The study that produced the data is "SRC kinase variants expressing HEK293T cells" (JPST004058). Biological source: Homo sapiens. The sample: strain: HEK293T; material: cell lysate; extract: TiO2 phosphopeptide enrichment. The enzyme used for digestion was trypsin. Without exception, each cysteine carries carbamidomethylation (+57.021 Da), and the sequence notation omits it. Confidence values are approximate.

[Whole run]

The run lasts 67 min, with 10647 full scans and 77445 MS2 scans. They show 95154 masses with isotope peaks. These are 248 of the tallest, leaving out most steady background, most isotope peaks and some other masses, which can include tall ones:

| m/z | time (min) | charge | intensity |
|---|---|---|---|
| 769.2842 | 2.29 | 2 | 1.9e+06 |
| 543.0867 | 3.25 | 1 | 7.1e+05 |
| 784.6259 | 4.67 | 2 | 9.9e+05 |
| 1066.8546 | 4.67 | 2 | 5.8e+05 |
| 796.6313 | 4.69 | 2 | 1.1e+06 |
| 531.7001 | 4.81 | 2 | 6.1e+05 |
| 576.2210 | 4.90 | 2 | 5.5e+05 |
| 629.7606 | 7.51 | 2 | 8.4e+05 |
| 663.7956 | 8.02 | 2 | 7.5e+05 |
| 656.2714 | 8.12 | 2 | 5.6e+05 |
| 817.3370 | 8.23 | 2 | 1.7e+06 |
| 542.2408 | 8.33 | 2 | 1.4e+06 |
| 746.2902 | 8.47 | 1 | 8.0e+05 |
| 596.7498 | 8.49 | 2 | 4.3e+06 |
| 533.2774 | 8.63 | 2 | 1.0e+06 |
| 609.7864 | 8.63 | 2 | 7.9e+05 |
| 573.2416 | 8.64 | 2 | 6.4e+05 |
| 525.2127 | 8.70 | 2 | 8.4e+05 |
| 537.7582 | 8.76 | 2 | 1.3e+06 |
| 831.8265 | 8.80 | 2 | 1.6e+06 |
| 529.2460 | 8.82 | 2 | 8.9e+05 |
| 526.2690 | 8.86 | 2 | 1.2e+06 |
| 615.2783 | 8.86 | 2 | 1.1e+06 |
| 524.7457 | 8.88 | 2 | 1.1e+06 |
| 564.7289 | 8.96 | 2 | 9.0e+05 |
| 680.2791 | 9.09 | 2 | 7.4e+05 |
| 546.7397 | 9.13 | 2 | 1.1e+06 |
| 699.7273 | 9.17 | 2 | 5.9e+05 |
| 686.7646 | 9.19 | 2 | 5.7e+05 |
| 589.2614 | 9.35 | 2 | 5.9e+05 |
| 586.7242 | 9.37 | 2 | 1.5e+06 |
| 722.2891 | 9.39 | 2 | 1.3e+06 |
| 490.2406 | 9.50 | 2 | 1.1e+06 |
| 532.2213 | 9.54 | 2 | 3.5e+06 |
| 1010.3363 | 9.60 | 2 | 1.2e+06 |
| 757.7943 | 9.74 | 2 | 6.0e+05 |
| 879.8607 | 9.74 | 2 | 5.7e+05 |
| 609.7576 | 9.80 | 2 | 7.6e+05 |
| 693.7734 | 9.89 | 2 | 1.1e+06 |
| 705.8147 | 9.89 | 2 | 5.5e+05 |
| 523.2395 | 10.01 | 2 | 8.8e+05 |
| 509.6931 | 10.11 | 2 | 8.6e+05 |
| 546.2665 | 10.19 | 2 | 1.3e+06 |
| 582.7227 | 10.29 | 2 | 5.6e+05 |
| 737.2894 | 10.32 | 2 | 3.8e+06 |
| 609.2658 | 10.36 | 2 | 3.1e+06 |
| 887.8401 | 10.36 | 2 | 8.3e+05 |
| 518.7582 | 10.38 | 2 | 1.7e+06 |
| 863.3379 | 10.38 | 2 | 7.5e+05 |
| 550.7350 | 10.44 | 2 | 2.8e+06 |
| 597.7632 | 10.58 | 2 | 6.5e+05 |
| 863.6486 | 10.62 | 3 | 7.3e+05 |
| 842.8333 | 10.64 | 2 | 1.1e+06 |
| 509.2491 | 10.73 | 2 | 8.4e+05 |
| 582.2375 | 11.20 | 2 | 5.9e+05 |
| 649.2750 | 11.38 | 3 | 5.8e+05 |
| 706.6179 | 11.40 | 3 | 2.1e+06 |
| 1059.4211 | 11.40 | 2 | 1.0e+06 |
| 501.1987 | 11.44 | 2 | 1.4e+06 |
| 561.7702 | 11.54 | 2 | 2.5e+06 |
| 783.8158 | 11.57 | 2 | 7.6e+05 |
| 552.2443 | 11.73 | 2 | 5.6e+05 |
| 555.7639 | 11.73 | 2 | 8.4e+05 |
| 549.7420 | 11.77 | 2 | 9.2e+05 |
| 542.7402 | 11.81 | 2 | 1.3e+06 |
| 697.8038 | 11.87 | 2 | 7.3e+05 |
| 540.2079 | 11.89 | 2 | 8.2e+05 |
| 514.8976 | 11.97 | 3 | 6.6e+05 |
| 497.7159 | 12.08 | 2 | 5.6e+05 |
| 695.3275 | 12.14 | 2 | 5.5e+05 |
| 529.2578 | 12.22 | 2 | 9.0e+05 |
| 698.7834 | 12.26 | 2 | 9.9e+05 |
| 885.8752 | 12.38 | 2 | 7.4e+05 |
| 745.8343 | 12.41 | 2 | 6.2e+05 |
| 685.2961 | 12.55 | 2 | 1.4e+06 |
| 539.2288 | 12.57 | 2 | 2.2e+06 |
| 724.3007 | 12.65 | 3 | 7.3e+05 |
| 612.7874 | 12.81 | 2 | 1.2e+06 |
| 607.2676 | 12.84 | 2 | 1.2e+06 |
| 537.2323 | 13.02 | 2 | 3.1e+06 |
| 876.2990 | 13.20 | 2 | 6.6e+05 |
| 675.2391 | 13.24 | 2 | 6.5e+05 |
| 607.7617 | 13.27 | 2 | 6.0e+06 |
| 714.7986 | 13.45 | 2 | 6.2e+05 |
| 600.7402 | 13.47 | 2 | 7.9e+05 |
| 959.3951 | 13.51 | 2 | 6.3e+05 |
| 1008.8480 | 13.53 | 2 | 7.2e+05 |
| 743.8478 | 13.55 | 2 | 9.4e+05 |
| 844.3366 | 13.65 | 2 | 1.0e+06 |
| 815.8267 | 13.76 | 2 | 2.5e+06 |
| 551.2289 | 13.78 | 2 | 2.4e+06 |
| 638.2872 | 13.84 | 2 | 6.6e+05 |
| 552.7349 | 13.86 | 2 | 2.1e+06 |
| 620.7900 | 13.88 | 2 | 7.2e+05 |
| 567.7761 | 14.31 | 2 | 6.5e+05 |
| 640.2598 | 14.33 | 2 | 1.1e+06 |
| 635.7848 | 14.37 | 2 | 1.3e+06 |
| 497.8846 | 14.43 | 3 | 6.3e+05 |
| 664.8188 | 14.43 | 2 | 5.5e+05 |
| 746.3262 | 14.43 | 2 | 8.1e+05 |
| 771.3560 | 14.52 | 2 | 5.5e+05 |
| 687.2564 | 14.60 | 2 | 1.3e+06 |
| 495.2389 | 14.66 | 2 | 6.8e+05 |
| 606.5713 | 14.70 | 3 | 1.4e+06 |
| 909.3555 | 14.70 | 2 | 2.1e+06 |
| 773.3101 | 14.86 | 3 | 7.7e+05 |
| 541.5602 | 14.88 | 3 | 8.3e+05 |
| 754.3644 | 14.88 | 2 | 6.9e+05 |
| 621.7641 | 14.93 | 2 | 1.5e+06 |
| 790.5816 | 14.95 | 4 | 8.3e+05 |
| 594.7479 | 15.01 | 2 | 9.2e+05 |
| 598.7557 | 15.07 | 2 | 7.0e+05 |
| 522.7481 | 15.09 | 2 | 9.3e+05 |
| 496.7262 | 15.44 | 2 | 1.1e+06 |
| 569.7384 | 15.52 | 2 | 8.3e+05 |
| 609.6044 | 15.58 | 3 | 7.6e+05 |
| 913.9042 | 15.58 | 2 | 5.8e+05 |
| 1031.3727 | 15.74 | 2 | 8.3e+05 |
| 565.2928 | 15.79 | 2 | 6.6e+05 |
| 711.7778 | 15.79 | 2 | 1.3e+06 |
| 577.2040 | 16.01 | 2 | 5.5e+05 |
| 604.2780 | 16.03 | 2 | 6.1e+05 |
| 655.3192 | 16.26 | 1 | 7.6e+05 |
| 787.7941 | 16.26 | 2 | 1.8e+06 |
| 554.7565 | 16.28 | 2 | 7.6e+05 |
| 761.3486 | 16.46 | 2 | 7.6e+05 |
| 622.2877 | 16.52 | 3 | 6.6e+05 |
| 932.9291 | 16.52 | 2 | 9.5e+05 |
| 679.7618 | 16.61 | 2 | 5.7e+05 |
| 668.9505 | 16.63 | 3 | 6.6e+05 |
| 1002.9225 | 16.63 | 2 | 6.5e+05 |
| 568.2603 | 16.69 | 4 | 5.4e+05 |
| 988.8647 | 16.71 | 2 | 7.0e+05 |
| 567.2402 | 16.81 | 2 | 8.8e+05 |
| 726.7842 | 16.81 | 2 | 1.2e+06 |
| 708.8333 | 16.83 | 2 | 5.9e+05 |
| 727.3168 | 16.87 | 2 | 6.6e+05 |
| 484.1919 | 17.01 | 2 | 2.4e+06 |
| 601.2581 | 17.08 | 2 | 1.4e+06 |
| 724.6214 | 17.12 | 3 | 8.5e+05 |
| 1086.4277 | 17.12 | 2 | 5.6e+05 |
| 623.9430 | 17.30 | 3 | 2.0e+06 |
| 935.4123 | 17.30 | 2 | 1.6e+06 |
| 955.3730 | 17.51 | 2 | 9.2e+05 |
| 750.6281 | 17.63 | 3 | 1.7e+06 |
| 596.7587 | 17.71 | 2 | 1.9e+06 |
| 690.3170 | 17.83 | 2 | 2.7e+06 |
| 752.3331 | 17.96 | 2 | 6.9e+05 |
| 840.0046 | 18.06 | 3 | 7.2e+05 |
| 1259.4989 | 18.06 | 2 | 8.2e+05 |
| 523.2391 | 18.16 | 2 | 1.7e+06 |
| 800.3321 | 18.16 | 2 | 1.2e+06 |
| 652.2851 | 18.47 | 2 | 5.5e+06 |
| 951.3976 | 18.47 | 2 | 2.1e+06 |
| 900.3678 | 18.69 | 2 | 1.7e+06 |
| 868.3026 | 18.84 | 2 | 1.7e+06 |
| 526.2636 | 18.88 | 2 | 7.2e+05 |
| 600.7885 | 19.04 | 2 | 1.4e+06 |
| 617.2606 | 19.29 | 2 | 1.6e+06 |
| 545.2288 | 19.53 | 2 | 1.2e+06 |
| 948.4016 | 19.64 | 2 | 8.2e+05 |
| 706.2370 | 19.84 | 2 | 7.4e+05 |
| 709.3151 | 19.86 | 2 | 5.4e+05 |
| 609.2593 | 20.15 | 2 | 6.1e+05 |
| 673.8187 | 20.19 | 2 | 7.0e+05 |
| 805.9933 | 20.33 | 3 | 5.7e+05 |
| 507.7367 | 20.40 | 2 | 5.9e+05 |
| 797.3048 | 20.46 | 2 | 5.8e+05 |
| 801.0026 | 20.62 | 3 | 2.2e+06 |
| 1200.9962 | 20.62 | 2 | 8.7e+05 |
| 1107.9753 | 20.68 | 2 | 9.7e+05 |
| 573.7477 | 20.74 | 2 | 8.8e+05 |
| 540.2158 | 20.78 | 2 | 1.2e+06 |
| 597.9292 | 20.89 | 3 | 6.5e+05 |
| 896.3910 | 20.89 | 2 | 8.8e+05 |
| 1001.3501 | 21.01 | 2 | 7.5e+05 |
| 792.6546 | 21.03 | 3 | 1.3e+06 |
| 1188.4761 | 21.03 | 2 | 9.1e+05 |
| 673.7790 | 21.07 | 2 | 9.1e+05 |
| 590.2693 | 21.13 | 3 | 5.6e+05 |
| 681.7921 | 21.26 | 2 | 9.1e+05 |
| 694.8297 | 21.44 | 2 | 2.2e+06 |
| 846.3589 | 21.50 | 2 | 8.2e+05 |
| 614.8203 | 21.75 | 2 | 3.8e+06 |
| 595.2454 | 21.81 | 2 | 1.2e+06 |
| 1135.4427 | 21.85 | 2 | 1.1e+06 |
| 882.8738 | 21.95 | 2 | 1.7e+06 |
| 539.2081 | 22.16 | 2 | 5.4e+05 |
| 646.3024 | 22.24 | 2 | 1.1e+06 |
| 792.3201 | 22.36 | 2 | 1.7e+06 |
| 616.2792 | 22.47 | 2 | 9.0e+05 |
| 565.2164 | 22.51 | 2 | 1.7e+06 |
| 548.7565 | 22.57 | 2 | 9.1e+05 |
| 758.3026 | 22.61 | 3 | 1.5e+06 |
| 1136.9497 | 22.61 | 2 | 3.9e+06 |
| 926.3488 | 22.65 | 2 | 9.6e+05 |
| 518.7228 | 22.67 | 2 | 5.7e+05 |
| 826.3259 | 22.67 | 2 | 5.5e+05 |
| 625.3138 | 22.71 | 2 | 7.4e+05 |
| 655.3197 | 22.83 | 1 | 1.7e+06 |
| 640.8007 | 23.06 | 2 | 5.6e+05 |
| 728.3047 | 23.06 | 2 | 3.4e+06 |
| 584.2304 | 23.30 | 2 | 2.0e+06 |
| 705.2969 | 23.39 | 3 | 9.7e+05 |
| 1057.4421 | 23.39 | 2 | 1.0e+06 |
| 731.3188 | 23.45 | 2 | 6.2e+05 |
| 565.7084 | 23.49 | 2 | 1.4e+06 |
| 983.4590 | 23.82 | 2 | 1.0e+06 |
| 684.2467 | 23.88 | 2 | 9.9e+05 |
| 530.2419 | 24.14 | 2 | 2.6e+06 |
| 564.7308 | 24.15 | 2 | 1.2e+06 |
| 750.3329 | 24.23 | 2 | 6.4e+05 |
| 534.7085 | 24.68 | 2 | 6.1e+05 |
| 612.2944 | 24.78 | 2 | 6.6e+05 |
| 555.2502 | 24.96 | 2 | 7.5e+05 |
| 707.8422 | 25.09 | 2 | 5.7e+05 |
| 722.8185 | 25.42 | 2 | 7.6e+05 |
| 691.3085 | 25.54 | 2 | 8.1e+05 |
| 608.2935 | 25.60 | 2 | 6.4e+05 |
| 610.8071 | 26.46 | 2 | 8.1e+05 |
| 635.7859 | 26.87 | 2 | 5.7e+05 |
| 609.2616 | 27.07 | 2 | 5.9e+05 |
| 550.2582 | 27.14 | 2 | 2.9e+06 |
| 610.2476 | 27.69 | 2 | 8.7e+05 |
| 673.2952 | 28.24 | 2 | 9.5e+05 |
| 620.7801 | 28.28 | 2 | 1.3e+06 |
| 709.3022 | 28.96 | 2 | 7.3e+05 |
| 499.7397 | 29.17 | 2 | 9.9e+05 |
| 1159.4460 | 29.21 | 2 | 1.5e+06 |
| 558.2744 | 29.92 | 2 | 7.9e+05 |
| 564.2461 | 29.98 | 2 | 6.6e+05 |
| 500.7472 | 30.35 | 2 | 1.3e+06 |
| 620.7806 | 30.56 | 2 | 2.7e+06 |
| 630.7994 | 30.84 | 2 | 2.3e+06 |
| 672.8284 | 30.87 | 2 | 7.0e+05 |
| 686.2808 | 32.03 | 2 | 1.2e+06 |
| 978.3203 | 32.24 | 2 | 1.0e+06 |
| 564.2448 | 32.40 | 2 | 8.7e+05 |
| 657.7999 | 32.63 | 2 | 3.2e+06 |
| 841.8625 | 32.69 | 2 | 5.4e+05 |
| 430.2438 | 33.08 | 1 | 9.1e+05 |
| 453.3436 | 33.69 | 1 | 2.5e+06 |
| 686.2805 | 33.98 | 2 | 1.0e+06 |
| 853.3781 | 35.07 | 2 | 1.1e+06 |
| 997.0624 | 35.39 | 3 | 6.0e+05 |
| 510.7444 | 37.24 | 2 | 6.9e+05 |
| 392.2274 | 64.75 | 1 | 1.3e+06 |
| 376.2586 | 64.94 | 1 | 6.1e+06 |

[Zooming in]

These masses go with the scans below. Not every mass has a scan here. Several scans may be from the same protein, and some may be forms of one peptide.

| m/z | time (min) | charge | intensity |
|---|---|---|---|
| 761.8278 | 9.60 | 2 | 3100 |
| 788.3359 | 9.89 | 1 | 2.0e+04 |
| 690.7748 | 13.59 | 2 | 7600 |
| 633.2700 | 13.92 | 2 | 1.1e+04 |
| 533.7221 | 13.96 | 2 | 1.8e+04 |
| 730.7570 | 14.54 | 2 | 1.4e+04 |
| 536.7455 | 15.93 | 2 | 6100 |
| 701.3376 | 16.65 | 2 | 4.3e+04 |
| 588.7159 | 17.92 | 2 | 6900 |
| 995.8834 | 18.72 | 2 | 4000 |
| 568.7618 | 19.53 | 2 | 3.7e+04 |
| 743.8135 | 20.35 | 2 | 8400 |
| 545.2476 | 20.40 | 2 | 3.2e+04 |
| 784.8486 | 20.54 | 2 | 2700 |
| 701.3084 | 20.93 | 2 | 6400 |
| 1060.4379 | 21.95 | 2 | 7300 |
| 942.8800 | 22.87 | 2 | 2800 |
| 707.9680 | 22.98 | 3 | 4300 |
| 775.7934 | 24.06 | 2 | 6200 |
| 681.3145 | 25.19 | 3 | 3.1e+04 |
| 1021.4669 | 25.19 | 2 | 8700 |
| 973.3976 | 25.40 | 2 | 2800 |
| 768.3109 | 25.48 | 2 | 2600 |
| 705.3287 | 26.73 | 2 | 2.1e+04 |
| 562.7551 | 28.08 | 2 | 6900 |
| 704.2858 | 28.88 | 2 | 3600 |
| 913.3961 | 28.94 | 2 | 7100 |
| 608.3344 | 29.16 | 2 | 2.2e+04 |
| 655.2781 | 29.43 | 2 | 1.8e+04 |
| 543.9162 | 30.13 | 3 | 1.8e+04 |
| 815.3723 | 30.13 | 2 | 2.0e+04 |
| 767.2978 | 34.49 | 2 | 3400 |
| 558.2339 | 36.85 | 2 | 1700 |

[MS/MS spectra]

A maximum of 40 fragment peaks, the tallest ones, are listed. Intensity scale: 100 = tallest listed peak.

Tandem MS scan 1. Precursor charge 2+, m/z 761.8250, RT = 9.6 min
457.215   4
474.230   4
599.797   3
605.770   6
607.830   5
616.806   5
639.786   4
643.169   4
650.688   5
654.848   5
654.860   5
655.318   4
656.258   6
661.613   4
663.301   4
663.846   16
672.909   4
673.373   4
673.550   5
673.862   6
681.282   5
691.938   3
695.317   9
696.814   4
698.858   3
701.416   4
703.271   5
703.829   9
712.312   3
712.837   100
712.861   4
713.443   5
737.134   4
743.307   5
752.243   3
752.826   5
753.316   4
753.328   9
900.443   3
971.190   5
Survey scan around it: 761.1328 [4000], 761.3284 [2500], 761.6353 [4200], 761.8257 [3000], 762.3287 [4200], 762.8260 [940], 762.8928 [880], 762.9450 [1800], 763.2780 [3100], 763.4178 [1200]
Likeliest peptide: DRANS[Phospho]TQSRLS[Phospho]K (doubtful); or DRANS[Phospho]TQS[Phospho]RLSK (doubtful); or DRANSTQS[Phospho]RLS[Phospho]K (doubtful); or DRANST[Phospho]QSRLS[Phospho]K (doubtful)
The doubt is over which residue is modified.
Protein: WD repeat-containing protein 20 (WDR20, Q8TBZ3), if the peptide is right
Ions assigned (best match): 457.215 b4, 639.786 b11-H3PO4^2, 655.318 y11-H3PO4^2, 695.317 y11-H2O^2, 712.837 precursor-H3PO4^2, 752.826 precursor-H2O^2, 753.316 precursor-NH3^2

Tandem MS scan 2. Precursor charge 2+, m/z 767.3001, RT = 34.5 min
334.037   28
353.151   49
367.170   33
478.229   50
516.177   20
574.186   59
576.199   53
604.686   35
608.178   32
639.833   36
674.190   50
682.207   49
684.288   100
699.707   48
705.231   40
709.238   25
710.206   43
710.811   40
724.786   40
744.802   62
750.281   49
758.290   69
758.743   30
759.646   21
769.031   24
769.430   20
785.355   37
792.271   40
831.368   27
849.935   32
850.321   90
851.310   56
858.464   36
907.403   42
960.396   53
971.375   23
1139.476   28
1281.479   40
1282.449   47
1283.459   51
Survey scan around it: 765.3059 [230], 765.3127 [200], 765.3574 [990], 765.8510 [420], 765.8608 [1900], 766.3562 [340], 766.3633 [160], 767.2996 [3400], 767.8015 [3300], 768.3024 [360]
Likeliest peptide: S[Phospho]KDYEFMWNPH (leaning); or SKDY[Phospho]EFMWNPH (doubtful)
The doubt is over which residue is modified.
Protein: Creatine kinase B-type (CKB, P12277)
Ions assigned (best match): 367.170 y3, 574.186 b4, 684.288 y5, 758.290 precursor-H2O^2, 960.396 y7

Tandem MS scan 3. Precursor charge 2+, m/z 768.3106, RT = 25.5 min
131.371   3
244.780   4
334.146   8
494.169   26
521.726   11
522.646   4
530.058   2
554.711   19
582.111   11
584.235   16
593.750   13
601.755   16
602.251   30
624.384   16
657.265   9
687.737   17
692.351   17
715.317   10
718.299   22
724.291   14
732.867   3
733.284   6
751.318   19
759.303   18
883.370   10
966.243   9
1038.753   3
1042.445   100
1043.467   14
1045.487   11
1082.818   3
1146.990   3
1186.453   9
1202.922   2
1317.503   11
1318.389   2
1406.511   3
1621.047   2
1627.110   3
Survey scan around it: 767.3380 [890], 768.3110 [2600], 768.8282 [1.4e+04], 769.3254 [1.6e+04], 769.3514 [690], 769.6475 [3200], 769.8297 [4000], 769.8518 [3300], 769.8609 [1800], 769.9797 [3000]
Likeliest peptide: AFDCPETEY[Phospho]PVK (fairly confident)
Protein: Nardilysin (NRDC, O43847)
Ions assigned: 494.169 b4, 521.726 y8^2, 759.303 precursor-H2O^2, 1042.445 y8, 1317.503 y10

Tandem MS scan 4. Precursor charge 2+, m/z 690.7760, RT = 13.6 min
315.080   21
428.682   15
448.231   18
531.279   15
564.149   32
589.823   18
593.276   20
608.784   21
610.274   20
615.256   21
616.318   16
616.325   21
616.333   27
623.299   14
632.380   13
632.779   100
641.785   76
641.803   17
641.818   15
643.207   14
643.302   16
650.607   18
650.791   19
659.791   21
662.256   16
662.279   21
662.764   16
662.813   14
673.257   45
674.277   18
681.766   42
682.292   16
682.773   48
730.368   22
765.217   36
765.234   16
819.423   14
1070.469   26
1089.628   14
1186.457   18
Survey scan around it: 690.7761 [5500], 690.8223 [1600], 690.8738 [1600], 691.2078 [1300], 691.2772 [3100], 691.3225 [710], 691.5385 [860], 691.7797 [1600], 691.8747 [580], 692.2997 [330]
Likeliest peptide: GHSS[Phospho]DSNPAICR (tentative); or GHS[Phospho]SDSNPAICR (doubtful); or GHSSDS[Phospho]NPAICR (doubtful)
The doubt is over which residue is modified.
Protein: RRP12-like protein (RRP12, Q5JTH9)
Ions assigned (best match): 448.231 y3, 564.149 b5, 616.325 y5, 641.785 precursor-H3PO4^2, 662.256 y11^2, 681.766 precursor-H2O^2, 730.368 y6, 765.217 b7, 1186.457 y10

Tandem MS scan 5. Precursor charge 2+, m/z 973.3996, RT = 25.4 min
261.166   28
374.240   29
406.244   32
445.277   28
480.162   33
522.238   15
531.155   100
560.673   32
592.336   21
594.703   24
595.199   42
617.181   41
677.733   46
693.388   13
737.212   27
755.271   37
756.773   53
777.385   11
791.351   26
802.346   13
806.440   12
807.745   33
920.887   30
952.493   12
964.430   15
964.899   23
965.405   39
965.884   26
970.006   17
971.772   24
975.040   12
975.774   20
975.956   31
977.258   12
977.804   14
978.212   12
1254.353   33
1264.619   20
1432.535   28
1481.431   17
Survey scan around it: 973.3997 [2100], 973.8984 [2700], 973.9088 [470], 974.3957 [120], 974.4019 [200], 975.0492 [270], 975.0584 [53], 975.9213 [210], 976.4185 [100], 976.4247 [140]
Likeliest peptide: VY[Phospho]HNQY[Phospho]STNSFALNK (tentative); or VY[Phospho]HNQYS[Phospho]TNSFALNK (doubtful); or VY[Phospho]HNQYSTNS[Phospho]FALNK (doubtful); or VY[Phospho]HNQYST[Phospho]NSFALNK (doubtful)
The doubt is over which residue is modified.
Protein: Nucleosome-remodeling factor subunit BPTF (BPTF, Q12830)
Ions assigned (best match): 374.240 y3, 445.277 y4, 480.162 b3, 592.336 y5, 677.733 b10^2, 802.346 y13^2, 964.899 precursor-NH3^2, 965.405 precursor-NH3^2 iso1

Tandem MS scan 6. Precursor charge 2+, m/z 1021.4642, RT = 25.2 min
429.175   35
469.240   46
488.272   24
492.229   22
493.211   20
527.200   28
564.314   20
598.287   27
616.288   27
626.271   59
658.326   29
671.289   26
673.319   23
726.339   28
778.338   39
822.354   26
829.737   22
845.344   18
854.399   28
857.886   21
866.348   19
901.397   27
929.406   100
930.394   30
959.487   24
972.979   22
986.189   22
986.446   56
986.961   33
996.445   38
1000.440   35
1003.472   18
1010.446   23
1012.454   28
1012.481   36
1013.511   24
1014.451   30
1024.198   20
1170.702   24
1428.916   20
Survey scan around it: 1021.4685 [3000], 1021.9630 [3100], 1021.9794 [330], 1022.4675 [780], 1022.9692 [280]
Likeliest peptide: AIGSASEGAQSSLQEVY[Phospho]HK (fairly confident)
Protein: Proteasome subunit alpha type-5 (PSMA5, P28066)
Ions assigned: 469.240 b6-H2O, 527.200 y3, 598.287 b7-H2O, 616.288 b7, 626.271 y4, 673.319 b8, 726.339 b9-H2O, 778.338 y13^2, 854.399 b10-H2O, 866.348 y6-NH3, 929.406 y17^2, 996.445 y7, 1012.454 precursor-H2O^2

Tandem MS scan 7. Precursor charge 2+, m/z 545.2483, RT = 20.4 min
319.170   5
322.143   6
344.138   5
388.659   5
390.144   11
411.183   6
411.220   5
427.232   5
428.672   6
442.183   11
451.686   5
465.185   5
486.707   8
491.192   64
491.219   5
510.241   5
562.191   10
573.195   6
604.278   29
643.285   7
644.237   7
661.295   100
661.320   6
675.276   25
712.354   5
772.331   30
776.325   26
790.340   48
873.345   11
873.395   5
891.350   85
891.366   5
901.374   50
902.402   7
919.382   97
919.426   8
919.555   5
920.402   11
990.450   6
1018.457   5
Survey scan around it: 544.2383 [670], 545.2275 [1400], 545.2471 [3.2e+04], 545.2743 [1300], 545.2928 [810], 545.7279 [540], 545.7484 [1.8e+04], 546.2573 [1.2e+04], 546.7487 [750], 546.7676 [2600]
Likeliest peptide: AVEEGLTY[Phospho]K (confident)
Protein: RRP12-like protein (RRP12, Q5JTH9)
Ions assigned: 322.143 y5-H2O^2, 390.144 y2, 451.686 y7-NH3^2, 491.192 y3, 604.278 y4, 643.285 y5-H2O, 661.295 y5, 772.331 y6-H2O, 790.340 y6, 901.374 y7-H2O, 919.382 y7, 1018.457 y8

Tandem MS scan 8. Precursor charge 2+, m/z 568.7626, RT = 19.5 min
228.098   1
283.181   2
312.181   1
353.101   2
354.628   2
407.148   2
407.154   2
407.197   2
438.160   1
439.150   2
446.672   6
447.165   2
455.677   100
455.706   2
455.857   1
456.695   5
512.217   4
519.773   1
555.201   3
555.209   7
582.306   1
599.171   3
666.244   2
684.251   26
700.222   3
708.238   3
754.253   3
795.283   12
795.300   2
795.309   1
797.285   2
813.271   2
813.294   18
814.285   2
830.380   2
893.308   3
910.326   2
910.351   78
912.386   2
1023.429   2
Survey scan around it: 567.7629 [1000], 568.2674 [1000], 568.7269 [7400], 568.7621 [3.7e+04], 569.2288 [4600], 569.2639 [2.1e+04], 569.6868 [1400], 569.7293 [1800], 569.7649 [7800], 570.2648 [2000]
Likeliest peptide: LLPEEY[Phospho]HR (confident)
Protein: RRP12-like protein (RRP12, Q5JTH9)
Ions assigned: 312.181 y2, 407.148 y5^2, 446.672 y6-H2O^2, 447.165 y6-NH3^2, 455.677 y6^2, 512.217 y7^2, 519.773 precursor-H3PO4^2, 555.209 y3, 582.306 b5, 666.244 y4-H2O, 684.251 y4, 795.283 y5-H2O, 813.294 y5, 893.308 y6-NH3, 910.351 y6, 1023.429 y7

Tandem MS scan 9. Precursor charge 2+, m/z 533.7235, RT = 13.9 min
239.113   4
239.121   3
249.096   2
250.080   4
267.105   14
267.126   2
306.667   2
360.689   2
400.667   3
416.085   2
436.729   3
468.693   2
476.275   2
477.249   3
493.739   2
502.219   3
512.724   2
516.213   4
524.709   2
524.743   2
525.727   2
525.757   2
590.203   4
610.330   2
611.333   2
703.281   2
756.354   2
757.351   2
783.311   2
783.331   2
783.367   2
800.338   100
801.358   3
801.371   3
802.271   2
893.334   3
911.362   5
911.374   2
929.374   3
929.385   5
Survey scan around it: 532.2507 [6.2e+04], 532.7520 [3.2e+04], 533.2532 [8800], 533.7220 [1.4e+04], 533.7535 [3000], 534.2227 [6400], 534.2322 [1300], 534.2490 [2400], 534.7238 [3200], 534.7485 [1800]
Likeliest peptide: HEPIGY[Phospho]DR (confident)
Protein: Nucleosome-remodeling factor subunit BPTF (BPTF, Q12830)
Ions assigned: 239.113 a2, 249.096 b2-H2O, 267.105 b2, 400.667 y6^2, 416.085 internal GY[Phospho]D, 477.249 b4, 524.709 precursor-H2O^2, 590.203 y4, 703.281 y5, 783.311 y6-NH3, 800.338 y6, 911.362 y7-H2O, 929.374 y7

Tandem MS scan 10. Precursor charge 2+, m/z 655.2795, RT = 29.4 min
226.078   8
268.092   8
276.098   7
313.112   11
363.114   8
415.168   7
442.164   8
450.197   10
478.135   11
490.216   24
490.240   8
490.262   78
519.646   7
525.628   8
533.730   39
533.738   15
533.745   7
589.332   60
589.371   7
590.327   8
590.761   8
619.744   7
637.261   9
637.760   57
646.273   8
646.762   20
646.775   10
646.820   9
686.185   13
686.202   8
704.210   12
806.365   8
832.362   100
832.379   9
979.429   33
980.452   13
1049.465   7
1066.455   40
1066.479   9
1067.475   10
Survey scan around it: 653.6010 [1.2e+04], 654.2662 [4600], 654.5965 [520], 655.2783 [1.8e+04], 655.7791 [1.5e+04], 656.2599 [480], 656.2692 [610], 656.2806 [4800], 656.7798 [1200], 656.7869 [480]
Likeliest peptide: ENSFY[Phospho]VDTVR (confident)
Protein: DNA polymerase epsilon catalytic subunit A (POLE, Q07864)
Ions assigned: 226.078 b2-H2O, 313.112 b3-H2O, 478.135 internal SFY[Phospho], 490.216 y7^2, 490.262 y4, 533.738 y8^2, 589.332 y5, 590.761 y9^2, 646.273 precursor-H2O^2, 646.762 precursor-NH3^2, 646.775 precursor-H2O^2 iso1, 704.210 b5-NH3, 832.362 y6, 979.429 y7, 1066.455 y8

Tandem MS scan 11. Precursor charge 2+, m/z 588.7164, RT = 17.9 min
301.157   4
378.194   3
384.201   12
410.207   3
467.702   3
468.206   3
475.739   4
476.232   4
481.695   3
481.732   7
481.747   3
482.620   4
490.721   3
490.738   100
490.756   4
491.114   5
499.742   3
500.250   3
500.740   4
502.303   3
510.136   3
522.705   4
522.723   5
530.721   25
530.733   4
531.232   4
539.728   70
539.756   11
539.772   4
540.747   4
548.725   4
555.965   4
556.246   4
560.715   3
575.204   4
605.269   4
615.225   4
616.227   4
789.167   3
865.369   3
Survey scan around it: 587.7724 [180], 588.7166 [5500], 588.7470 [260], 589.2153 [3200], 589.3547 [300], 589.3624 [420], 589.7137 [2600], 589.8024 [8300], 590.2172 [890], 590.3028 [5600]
Likeliest peptide: GSS[Phospho]FRYS[Phospho]GR (leaning); or GSS[Phospho]FRY[Phospho]SGR (doubtful)
The doubt is over which residue is modified.
Protein: FERM, ARHGEF and pleckstrin domain-containing protein 2 (FARP2, O94887) (or a close relative)
Ions assigned (best match): 301.157 y3-H3PO4, 384.201 y6-H3PO4^2, 467.702 y7-H3PO4^2, 468.206 y7-H3PO4^2 iso1, 539.728 precursor-H3PO4^2, 615.225 b5, 865.369 y6

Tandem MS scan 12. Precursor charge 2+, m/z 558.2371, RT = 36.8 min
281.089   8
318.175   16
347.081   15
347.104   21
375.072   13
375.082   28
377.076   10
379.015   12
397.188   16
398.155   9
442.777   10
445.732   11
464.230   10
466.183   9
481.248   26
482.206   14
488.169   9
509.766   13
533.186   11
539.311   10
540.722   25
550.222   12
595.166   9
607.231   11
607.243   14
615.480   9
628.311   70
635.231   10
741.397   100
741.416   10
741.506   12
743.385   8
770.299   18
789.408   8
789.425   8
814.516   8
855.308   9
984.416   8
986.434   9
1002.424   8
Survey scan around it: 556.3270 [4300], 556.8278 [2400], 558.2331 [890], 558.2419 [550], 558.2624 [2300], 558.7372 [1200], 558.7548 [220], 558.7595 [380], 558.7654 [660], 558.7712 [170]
Likeliest peptide: MY[Phospho]LFYGNK (confident)
Protein: AP-2 complex subunit alpha-1 (AP2A1, O95782)
Ions assigned: 318.175 y3, 347.081 a2, 375.082 b2, 481.248 y4, 482.206 internal FYGN, 488.169 b3, 628.311 y5, 635.231 b4, 741.397 y6, 855.308 b6, 984.416 y7

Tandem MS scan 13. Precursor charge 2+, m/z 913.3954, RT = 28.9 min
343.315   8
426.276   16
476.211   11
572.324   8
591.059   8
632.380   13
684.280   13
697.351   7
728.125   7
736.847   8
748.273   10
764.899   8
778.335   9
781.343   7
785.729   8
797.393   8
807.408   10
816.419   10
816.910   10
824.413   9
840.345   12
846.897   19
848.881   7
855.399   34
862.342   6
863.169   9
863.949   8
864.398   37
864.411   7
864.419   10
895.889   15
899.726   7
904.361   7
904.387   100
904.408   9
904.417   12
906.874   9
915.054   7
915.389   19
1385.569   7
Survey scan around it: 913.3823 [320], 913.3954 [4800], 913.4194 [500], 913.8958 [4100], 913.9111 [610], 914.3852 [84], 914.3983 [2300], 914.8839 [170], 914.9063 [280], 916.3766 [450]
Likeliest peptide: EAAGFLDRSTS[Phospho]ST[Phospho]PVK (doubtful); or EAAGFLDRSTSS[Phospho]T[Phospho]PVK (doubtful); or EAAGFLDRS[Phospho]TSST[Phospho]PVK (doubtful); or EAAGFLDRST[Phospho]SST[Phospho]PVK (doubtful)
The doubt is over which residue is modified.
Protein: Cysteine-rich protein 2-binding protein (KAT14, Q9H8E8), if the peptide is right
Ions assigned (best match): 426.276 y4-H3PO4, 476.211 b5, 781.343 y7-H3PO4, 840.345 b15^2, 848.881 y15^2, 864.398 precursor-H3PO4^2, 904.387 precursor-H2O^2, 1385.569 b13-H3PO4

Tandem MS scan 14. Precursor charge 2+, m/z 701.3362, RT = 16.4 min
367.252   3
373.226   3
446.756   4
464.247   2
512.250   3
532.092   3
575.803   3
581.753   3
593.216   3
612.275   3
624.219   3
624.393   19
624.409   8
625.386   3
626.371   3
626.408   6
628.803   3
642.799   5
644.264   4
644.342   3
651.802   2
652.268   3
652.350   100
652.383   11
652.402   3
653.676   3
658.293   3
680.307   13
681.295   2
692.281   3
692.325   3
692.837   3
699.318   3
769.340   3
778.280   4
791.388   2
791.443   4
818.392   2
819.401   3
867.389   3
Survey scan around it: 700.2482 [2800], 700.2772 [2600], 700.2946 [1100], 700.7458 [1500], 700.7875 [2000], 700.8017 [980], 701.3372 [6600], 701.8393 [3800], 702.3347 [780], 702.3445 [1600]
Likeliest peptide: GPAGEAGAS[Phospho]PPVRR (tentative)
Protein: Beta-2-syntrophin (SNTB2, Q13425), if the peptide is right
Ions assigned: 446.756 y9-H3PO4^2, 624.393 y5, 652.350 precursor-H3PO4^2, 680.307 b9-H3PO4, 692.325 precursor-H2O^2, 778.280 b9, 791.388 y6

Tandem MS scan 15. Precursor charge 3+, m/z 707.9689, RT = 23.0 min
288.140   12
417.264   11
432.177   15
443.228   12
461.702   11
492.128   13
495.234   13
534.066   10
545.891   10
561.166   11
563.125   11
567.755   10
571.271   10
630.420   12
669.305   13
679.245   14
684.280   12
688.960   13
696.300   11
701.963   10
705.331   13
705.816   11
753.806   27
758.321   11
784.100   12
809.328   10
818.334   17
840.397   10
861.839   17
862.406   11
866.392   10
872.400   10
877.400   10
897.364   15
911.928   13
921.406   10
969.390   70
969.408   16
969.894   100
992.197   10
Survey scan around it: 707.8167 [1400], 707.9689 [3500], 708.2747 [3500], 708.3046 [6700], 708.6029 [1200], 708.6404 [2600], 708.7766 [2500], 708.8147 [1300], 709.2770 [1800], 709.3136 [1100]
Likeliest peptide: AIGSASEGAQSS[Phospho]LQEVY[Phospho]HK (tentative); or AIGSASEGAQS[Phospho]SLQEVY[Phospho]HK (doubtful); or AIGSASEGAQS[Phospho]S[Phospho]LQEVYHK (doubtful)
The doubt is over which residue is modified.
Protein: Proteasome subunit alpha type-5 (PSMA5, P28066)
Ions assigned (best match): 701.963 precursor-H2O^3, 753.806 y12^2, 809.328 y13-H2O^2, 818.334 y13^2, 861.839 y14^2, 872.400 b10, 897.364 y15^2, 969.390 y17^2, 969.894 y17^2 iso1

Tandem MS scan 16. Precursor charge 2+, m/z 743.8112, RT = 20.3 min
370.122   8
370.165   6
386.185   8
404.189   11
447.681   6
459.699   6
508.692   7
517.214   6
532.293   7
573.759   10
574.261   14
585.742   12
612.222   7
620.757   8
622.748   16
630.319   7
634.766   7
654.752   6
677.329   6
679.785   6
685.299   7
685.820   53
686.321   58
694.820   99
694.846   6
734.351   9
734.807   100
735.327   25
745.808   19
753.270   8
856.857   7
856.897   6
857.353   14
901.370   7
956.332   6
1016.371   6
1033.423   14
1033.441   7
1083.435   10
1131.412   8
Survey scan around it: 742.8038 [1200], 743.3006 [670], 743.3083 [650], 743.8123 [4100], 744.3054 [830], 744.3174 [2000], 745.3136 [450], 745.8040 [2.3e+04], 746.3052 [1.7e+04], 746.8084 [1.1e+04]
Likeliest peptide: ELLDS[Phospho]DSDKPCK (confident)
Protein: Nucleosome-remodeling factor subunit BPTF (BPTF, Q12830)
Ions assigned: 386.185 y3-H2O, 404.189 y3, 459.699 y8-H3PO4^2, 508.692 y8^2, 517.214 y9-H3PO4^2, 532.293 y4, 573.759 y10-H3PO4^2, 622.748 y10^2, 694.820 precursor-H3PO4^2, 734.351 y6, 734.807 precursor-H2O^2, 753.270 b6, 857.353 b8-H3PO4, 1016.371 y8, 1033.423 y9-H3PO4, 1083.435 b9, 1131.412 y9

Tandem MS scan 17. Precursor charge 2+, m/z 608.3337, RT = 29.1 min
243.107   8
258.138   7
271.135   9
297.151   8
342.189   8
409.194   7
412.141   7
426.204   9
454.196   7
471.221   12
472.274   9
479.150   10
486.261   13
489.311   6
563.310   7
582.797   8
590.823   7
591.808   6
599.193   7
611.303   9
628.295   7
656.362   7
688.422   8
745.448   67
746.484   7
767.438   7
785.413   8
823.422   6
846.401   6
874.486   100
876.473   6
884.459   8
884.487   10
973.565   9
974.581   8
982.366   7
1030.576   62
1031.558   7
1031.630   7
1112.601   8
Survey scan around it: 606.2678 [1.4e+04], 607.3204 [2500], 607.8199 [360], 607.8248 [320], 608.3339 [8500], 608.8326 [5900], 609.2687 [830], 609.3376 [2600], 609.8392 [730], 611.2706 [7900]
Likeliest peptide: NAGVEGSLIVEK (fairly confident)
Protein: 60 kDa heat shock protein, mitochondrial (HSPD1, P10809)
Ions assigned: 243.107 b3, 454.196 b5-NH3, 471.221 b5, 688.422 y6, 745.448 y7, 823.422 b9-H2O, 874.486 y8, 973.565 y9, 1030.576 y10

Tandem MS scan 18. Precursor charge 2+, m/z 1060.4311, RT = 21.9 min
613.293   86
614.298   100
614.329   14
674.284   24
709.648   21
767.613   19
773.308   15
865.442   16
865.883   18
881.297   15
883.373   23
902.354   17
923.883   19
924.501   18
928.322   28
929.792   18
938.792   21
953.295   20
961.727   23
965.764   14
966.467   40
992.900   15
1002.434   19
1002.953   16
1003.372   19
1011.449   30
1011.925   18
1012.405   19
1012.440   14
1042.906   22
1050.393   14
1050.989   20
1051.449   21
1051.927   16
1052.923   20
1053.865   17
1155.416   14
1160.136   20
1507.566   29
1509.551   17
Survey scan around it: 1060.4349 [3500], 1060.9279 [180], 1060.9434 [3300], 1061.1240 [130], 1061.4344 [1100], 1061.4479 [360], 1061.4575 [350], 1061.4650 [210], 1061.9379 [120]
Likeliest peptide: CLPTSDSS[Phospho]PEPQQPPEDR (leaning); or CLPTSDS[Phospho]SPEPQQPPEDR (doubtful)
The doubt is over which residue is modified.
Protein: Centrosomal protein of 131 kDa (CEP131, Q9UPN4)
Ions assigned (best match): 613.293 y5, 674.284 b6, 923.883 y16^2, 928.322 b8, 966.467 y8, 1011.449 precursor-H3PO4^2, 1051.449 precursor-H2O^2, 1051.927 precursor-NH3^2, 1507.566 b13

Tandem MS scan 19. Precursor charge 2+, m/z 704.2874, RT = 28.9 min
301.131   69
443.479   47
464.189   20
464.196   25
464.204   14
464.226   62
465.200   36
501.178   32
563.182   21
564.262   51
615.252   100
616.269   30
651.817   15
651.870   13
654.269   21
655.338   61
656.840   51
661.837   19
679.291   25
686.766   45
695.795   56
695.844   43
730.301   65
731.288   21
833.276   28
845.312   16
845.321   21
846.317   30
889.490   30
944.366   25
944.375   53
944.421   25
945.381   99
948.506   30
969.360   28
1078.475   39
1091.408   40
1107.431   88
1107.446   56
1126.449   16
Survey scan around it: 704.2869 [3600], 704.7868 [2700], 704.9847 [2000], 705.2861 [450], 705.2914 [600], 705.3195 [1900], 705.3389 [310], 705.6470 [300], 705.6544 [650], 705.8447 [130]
Likeliest peptide: NWYVDDPY[Phospho]QK (fairly confident)
Protein: Large ribosomal subunit protein bL35m (MRPL35, Q9NZE8)
Ions assigned: 301.131 b2, 464.196 b3, 501.178 y3-NH3, 615.252 y4, 845.312 y6, 944.375 y7, 1107.446 y8

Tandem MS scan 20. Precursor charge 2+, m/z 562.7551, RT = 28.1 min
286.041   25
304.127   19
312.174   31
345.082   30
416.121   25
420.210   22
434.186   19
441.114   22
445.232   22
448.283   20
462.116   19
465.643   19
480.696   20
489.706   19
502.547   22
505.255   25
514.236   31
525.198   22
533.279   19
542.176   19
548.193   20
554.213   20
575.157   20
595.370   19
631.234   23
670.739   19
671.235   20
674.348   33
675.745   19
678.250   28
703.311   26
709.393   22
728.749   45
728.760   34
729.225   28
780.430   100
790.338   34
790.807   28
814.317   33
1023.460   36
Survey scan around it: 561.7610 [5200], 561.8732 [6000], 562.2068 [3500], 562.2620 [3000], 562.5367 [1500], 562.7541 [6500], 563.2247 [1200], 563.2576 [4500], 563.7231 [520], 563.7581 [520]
Likeliest peptide: TY[Phospho]ANFSITK (confident)
Protein: Protein TASOR 2 (TASOR2, Q5VWN6)
Ions assigned: 345.082 b2, 416.121 b3, 448.283 y4, 709.393 y6, 780.430 y7, 1023.460 y8

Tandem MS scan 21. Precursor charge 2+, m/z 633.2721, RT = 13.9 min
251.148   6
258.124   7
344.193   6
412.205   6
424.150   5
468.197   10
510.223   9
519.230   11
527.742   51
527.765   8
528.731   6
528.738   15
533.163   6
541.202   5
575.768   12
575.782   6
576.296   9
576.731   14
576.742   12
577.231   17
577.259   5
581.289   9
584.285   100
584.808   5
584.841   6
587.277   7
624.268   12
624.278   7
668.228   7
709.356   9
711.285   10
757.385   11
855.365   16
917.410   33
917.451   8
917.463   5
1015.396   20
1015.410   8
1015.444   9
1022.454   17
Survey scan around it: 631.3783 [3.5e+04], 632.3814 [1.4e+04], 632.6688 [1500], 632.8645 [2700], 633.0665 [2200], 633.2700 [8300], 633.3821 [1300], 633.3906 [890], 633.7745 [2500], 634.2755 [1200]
Likeliest peptide: IHCGLQDS[Phospho]QK (confident)
Protein: DNA polymerase epsilon catalytic subunit A (POLE, Q07864)
Ions assigned: 344.193 y3-H3PO4, 527.742 y9-H3PO4^2, 576.731 y9^2, 577.231 y9^2 iso1, 581.289 b5, 584.285 precursor-H3PO4^2, 587.277 y5-H3PO4, 624.268 precursor-H2O^2, 668.228 y5-NH3, 757.385 y7-H3PO4, 855.365 y7, 917.410 y8-H3PO4, 1015.396 y8

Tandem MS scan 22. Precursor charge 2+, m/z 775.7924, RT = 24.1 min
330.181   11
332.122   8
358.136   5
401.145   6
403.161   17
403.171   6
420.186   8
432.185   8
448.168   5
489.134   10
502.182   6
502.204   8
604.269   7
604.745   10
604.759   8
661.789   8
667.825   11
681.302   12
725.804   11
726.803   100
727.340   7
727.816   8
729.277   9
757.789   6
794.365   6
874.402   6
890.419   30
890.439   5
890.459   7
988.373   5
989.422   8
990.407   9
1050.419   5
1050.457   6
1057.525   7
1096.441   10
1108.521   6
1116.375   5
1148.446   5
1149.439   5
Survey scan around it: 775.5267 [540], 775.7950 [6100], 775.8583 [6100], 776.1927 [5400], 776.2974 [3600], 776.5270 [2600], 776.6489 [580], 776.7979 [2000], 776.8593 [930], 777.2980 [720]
Likeliest peptide: [Gln->pyro-Glu]-QGYACPYYHNS[Phospho]K (fairly confident)
Protein: RING finger protein unkempt homolog (UNK, Q9C0B0)
Ions assigned: 330.181 y3-H3PO4, 332.122 b3, 403.161 b4, 726.803 precursor-H3PO4^2, 890.419 y7-H3PO4, 988.373 y7, 1050.457 y8-H3PO4, 1148.446 y8, 1149.439 y8 iso1

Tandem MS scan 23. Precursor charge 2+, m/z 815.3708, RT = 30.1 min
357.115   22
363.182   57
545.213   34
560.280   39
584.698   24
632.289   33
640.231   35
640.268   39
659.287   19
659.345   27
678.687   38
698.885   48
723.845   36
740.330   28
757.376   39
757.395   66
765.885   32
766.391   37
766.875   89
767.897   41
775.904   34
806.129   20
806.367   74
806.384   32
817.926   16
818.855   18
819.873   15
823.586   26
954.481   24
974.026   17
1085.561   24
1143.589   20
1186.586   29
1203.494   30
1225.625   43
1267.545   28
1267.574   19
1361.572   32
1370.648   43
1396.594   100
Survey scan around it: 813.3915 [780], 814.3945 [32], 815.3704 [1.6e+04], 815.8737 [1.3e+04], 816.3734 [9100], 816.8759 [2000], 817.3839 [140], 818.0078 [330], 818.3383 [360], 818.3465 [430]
Likeliest peptide: LY[Phospho]STIRPY[Phospho]LESK (tentative); or LY[Phospho]S[Phospho]TIRPYLESK (doubtful); or LY[Phospho]ST[Phospho]IRPYLESK (doubtful)
The doubt is over which residue is modified.
Protein: RRP12-like protein (RRP12, Q5JTH9)
Ions assigned (best match): 357.115 b2, 363.182 y3, 640.268 b5-H2O, 766.391 precursor-H3PO4^2, 806.367 precursor-H2O^2, 1186.586 y9, 1267.545 b9, 1396.594 b10

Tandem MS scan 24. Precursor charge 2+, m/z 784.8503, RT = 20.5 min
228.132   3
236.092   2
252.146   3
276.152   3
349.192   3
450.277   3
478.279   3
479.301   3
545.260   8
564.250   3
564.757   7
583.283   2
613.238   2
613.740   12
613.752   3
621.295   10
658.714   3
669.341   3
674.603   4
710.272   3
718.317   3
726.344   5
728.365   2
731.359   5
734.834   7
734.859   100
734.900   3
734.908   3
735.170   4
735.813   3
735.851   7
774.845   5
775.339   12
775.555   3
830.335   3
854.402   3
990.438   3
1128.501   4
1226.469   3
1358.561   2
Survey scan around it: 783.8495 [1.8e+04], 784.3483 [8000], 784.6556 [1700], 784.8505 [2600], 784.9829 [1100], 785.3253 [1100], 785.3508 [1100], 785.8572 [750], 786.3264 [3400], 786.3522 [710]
Likeliest peptide: AHQITDESLES[Phospho]TR selected as M+2 (doubtful); or AHQITDES[Phospho]LESTR selected as M+2 (doubtful); or AHQIT[Phospho]DESLESTR selected as M+2 (doubtful)
The doubt is over which residue is modified.
Protein: Synaptosomal-associated protein 23 (SNAP23, O00161), if the peptide is right
Ions assigned (best match): 734.859 precursor-H3PO4^2, 774.845 precursor-H2O^2, 775.339 precursor-NH3^2, 1358.561 y11

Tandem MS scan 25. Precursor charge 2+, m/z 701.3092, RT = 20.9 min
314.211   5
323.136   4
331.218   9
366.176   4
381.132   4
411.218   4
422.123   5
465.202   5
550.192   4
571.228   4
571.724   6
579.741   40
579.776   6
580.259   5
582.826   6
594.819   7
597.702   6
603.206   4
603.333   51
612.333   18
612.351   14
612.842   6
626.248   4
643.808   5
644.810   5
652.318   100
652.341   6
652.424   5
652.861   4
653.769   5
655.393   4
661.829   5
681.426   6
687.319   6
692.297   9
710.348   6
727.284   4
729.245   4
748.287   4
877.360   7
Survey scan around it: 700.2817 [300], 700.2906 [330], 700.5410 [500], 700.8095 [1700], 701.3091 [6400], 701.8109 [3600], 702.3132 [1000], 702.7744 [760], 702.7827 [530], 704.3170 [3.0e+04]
Likeliest peptide: LEPNAQAQMY[Phospho]R selected as M+1 (doubtful)
Protein: AP-2 complex subunit alpha-1 (AP2A1, O95782), if the peptide is right
Ions assigned: 571.228 y9-NH3^2, 579.741 y9^2, 692.297 precursor-NH3^2, 748.287 y5

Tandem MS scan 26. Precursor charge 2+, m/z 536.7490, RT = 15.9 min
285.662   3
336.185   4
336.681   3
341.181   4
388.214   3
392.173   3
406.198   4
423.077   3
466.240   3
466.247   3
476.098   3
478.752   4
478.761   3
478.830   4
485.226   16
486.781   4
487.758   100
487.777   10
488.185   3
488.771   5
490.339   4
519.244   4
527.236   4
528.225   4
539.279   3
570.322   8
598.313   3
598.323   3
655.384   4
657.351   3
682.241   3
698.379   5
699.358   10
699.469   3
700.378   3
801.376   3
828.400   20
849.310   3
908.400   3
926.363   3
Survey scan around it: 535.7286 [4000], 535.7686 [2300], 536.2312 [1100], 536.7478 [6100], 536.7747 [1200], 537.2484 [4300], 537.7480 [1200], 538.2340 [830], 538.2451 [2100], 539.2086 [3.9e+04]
Likeliest peptide: RQMS[Phospho]LTEK (fairly confident)
Protein: Disabled homolog 2-interacting protein (DAB2IP, Q5VWQ8)
Ions assigned: 388.214 a3, 485.226 b4-H3PO4, 487.758 precursor-H3PO4^2, 528.225 precursor-NH3^2, 598.313 b5-H3PO4, 699.358 b6-H3PO4, 828.400 b7-H3PO4, 926.363 b7

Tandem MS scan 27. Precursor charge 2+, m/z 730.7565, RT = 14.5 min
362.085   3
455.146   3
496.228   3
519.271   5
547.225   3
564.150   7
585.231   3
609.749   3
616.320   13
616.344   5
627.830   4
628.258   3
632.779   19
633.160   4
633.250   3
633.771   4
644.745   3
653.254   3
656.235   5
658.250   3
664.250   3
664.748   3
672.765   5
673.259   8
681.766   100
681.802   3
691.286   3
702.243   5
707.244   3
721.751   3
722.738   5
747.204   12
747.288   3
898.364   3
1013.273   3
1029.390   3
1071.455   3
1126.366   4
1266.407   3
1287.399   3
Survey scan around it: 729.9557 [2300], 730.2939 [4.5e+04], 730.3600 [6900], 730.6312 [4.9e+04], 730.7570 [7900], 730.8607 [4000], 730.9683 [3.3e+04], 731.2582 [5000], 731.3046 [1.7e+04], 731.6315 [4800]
Likeliest peptide: GHS[Phospho]SDS[Phospho]NPAICR (leaning); or GHSS[Phospho]DS[Phospho]NPAICR (doubtful); or GHS[Phospho]S[Phospho]DSNPAICR (doubtful)
The doubt is over which residue is modified.
Protein: RRP12-like protein (RRP12, Q5JTH9)
Ions assigned (best match): 362.085 b3, 519.271 y4, 564.150 b5, 616.320 y5, 633.160 b6-H3PO4, 653.254 y11-H3PO4^2, 681.766 precursor-H3PO4^2, 702.243 y11^2, 721.751 precursor-H2O^2, 747.204 b7-H3PO4, 1013.273 b9, 1126.366 b10, 1266.407 y10

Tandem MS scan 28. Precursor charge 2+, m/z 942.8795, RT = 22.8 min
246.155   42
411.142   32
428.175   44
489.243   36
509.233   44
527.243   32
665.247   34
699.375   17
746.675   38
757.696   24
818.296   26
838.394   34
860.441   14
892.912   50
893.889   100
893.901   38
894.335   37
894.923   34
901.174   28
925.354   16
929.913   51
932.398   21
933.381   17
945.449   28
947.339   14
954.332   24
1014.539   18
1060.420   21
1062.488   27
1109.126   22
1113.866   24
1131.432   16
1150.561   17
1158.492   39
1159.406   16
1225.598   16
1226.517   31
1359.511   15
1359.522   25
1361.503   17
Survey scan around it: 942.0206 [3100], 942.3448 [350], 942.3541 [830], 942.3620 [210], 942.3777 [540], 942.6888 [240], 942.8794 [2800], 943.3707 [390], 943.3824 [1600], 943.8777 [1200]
Likeliest peptide: SPNEVSLEQES[Phospho]EDDAR (leaning); or SPNEVS[Phospho]LEQESEDDAR (doubtful)
The doubt is over which residue is modified.
Protein: FERM, ARHGEF and pleckstrin domain-containing protein 2 (FARP2, O94887)
Ions assigned (best match): 246.155 y2, 428.175 b4, 509.233 b5-H2O, 527.243 b5, 838.394 b8-H2O, 893.889 precursor-H3PO4^2, 1060.420 y9-H3PO4

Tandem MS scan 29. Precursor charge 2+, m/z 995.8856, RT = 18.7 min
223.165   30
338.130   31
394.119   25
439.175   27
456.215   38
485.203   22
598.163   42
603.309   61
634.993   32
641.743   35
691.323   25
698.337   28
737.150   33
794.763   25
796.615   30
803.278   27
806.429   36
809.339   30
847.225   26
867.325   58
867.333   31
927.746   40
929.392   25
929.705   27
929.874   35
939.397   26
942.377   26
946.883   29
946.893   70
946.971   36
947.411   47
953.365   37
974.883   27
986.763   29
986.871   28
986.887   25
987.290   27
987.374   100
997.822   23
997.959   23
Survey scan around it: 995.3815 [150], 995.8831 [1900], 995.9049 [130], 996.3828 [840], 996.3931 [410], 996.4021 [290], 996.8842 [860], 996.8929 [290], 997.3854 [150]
Likeliest peptide: QEPTSESSMEDS[Phospho]PTTER (tentative)
Protein: TATA-binding protein-associated factor 172 (BTAF1, O14981), if the peptide is right
Ions assigned: 338.130 b3-NH3, 439.175 b4-NH3, 456.215 b4, 603.309 y5, 867.325 y7-H2O, 867.333 y15^2, 946.893 precursor-H3PO4^2, 986.871 precursor-H2O^2, 987.374 precursor-NH3^2

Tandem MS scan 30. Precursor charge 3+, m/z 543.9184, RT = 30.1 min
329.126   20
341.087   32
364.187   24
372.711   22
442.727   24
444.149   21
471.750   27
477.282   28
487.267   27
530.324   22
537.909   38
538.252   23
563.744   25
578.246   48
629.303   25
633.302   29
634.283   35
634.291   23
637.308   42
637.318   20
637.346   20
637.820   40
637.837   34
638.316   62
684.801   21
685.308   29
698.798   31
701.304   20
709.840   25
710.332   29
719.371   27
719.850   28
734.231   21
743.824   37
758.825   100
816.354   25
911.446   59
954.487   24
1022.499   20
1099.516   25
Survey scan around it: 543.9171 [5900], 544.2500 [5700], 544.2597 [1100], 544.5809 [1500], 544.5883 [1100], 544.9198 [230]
Likeliest peptide: LY[Phospho]STIRPY[Phospho]LESK (leaning); or LY[Phospho]STIRPYLES[Phospho]K (doubtful)
The doubt is over which residue is modified.
Protein: RRP12-like protein (RRP12, Q5JTH9)
Ions assigned (best match): 329.126 a2, 444.149 b3, 537.909 precursor-H2O^3, 634.283 b9^2, 637.308 y10^2, 698.798 b10^2, 701.304 y5-H2O, 758.825 y11^2, 816.354 y6, 911.446 b7

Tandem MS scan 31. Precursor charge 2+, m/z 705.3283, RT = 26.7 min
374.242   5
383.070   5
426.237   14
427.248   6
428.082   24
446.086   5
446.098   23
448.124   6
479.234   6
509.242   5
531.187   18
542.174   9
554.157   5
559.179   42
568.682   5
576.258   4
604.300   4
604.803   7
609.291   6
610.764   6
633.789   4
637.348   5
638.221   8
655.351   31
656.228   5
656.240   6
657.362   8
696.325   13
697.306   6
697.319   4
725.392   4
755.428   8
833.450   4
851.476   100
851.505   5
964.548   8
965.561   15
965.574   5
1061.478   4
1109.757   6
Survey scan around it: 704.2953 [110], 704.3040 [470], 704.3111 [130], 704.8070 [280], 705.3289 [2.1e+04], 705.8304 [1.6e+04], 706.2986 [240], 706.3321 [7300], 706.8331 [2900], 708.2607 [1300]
Likeliest peptide: DSY[Phospho]LPVGSHNLK (confident)
Protein: DNA polymerase epsilon catalytic subunit A (POLE, Q07864)
Ions assigned: 374.242 y3, 426.237 y8^2, 428.082 b3-H2O, 446.098 b3, 531.187 a4, 559.179 b4, 604.300 y10^2, 637.348 y6-H2O, 638.221 b5-H2O, 655.351 y6, 656.228 b5, 696.325 precursor-H2O^2, 833.450 y8-H2O, 851.476 y8, 964.548 y9

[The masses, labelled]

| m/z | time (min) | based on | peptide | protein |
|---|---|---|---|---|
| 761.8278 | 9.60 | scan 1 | DRANS[Phospho]TQSRLS[Phospho]K (only a guess) | WDR20, if the peptide is right |
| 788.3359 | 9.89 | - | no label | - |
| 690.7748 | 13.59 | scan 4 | GHSS[Phospho]DSNPAICR (site uncertain) | RRP12 |
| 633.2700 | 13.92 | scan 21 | IHCGLQDS[Phospho]QK | POLE |
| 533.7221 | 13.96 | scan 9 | HEPIGY[Phospho]DR | BPTF |
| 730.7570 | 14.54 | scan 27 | GHS[Phospho]SDS[Phospho]NPAICR (site uncertain) | RRP12 |
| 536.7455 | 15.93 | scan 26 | RQMS[Phospho]LTEK | DAB2IP |
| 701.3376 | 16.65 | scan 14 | GPAGEAGAS[Phospho]PPVRR (uncertain) | SNTB2, if the peptide is right |
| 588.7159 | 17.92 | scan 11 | GSS[Phospho]FRYS[Phospho]GR (site uncertain) | FARP2 (or a close relative) |
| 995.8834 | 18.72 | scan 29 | QEPTSESSMEDS[Phospho]PTTER (uncertain) | BTAF1, if the peptide is right |
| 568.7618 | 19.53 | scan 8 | LLPEEY[Phospho]HR | RRP12 |
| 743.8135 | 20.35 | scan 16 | ELLDS[Phospho]DSDKPCK | BPTF |
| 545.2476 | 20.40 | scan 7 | AVEEGLTY[Phospho]K | RRP12 |
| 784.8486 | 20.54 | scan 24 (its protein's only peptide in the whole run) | AHQITDESLES[Phospho]TR selected as M+2 (only a guess) | SNAP23, if the peptide is right (rests on one peptide) |
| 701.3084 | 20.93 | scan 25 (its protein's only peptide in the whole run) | LEPNAQAQMY[Phospho]R selected as M+1 (only a guess) | AP2A1, if the peptide is right (rests on one peptide) |
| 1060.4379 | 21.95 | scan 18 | CLPTSDSS[Phospho]PEPQQPPEDR (site uncertain) | CEP131 |
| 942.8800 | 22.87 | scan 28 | SPNEVSLEQES[Phospho]EDDAR (site uncertain) | FARP2 |
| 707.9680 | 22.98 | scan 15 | AIGSASEGAQSS[Phospho]LQEVY[Phospho]HK (site uncertain) | PSMA5 |
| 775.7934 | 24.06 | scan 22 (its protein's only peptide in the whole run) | [Gln->pyro-Glu]-QGYACPYYHNS[Phospho]K | UNK (rests on one peptide) |
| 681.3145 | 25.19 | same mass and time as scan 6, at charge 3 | AIGSASEGAQSSLQEVY[Phospho]HK | PSMA5 |
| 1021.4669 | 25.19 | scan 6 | AIGSASEGAQSSLQEVY[Phospho]HK | PSMA5 |
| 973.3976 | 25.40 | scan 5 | VY[Phospho]HNQY[Phospho]STNSFALNK (site uncertain) | BPTF |
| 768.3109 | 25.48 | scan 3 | AFDCPETEY[Phospho]PVK | NRDC |
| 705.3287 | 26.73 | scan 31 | DSY[Phospho]LPVGSHNLK | POLE |
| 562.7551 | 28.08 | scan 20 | TY[Phospho]ANFSITK | TASOR2 |
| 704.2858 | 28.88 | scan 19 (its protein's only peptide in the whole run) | NWYVDDPY[Phospho]QK | MRPL35 (rests on one peptide) |
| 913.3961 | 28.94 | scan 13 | EAAGFLDRSTS[Phospho]ST[Phospho]PVK (only a guess) | KAT14, if the peptide is right |
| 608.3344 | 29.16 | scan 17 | NAGVEGSLIVEK | HSPD1 |
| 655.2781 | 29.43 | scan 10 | ENSFY[Phospho]VDTVR | POLE |
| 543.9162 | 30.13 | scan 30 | LY[Phospho]STIRPY[Phospho]LESK (site uncertain) | RRP12 |
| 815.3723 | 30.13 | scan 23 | LY[Phospho]STIRPY[Phospho]LESK (site uncertain) | RRP12 |
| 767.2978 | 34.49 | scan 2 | S[Phospho]KDYEFMWNPH (site uncertain) | CKB |
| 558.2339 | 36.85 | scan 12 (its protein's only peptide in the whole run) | MY[Phospho]LFYGNK | AP2A1 (rests on one peptide) |

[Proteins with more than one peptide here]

- Scans 4, 7, 8, 23, 27 and 30: 4 peptides of RRP12-like protein (RRP12, Q5JTH9). These scans cover residues 21-32, 474-482, 772-783 and 1023-1030 of its 1297 residues.
- Scans 5, 9 and 16: 3 peptides of Nucleosome-remodeling factor subunit BPTF (BPTF, Q12830). These scans cover residues 458-465, 850-864 and 1127-1138 of its 3046 residues.
- Scans 10, 21 and 31: 3 peptides of DNA polymerase epsilon catalytic subunit A (POLE, Q07864). These scans cover residues 414-425, 750-759 and 1933-1942 of its 2286 residues.
- Scans 11 and 28: 2 peptides of FERM, ARHGEF and pleckstrin domain-containing protein 2 (FARP2, O94887). These scans cover residues 338-346 and 876-891 of its 1054 residues. 1 of the peptides could also come from a close relative.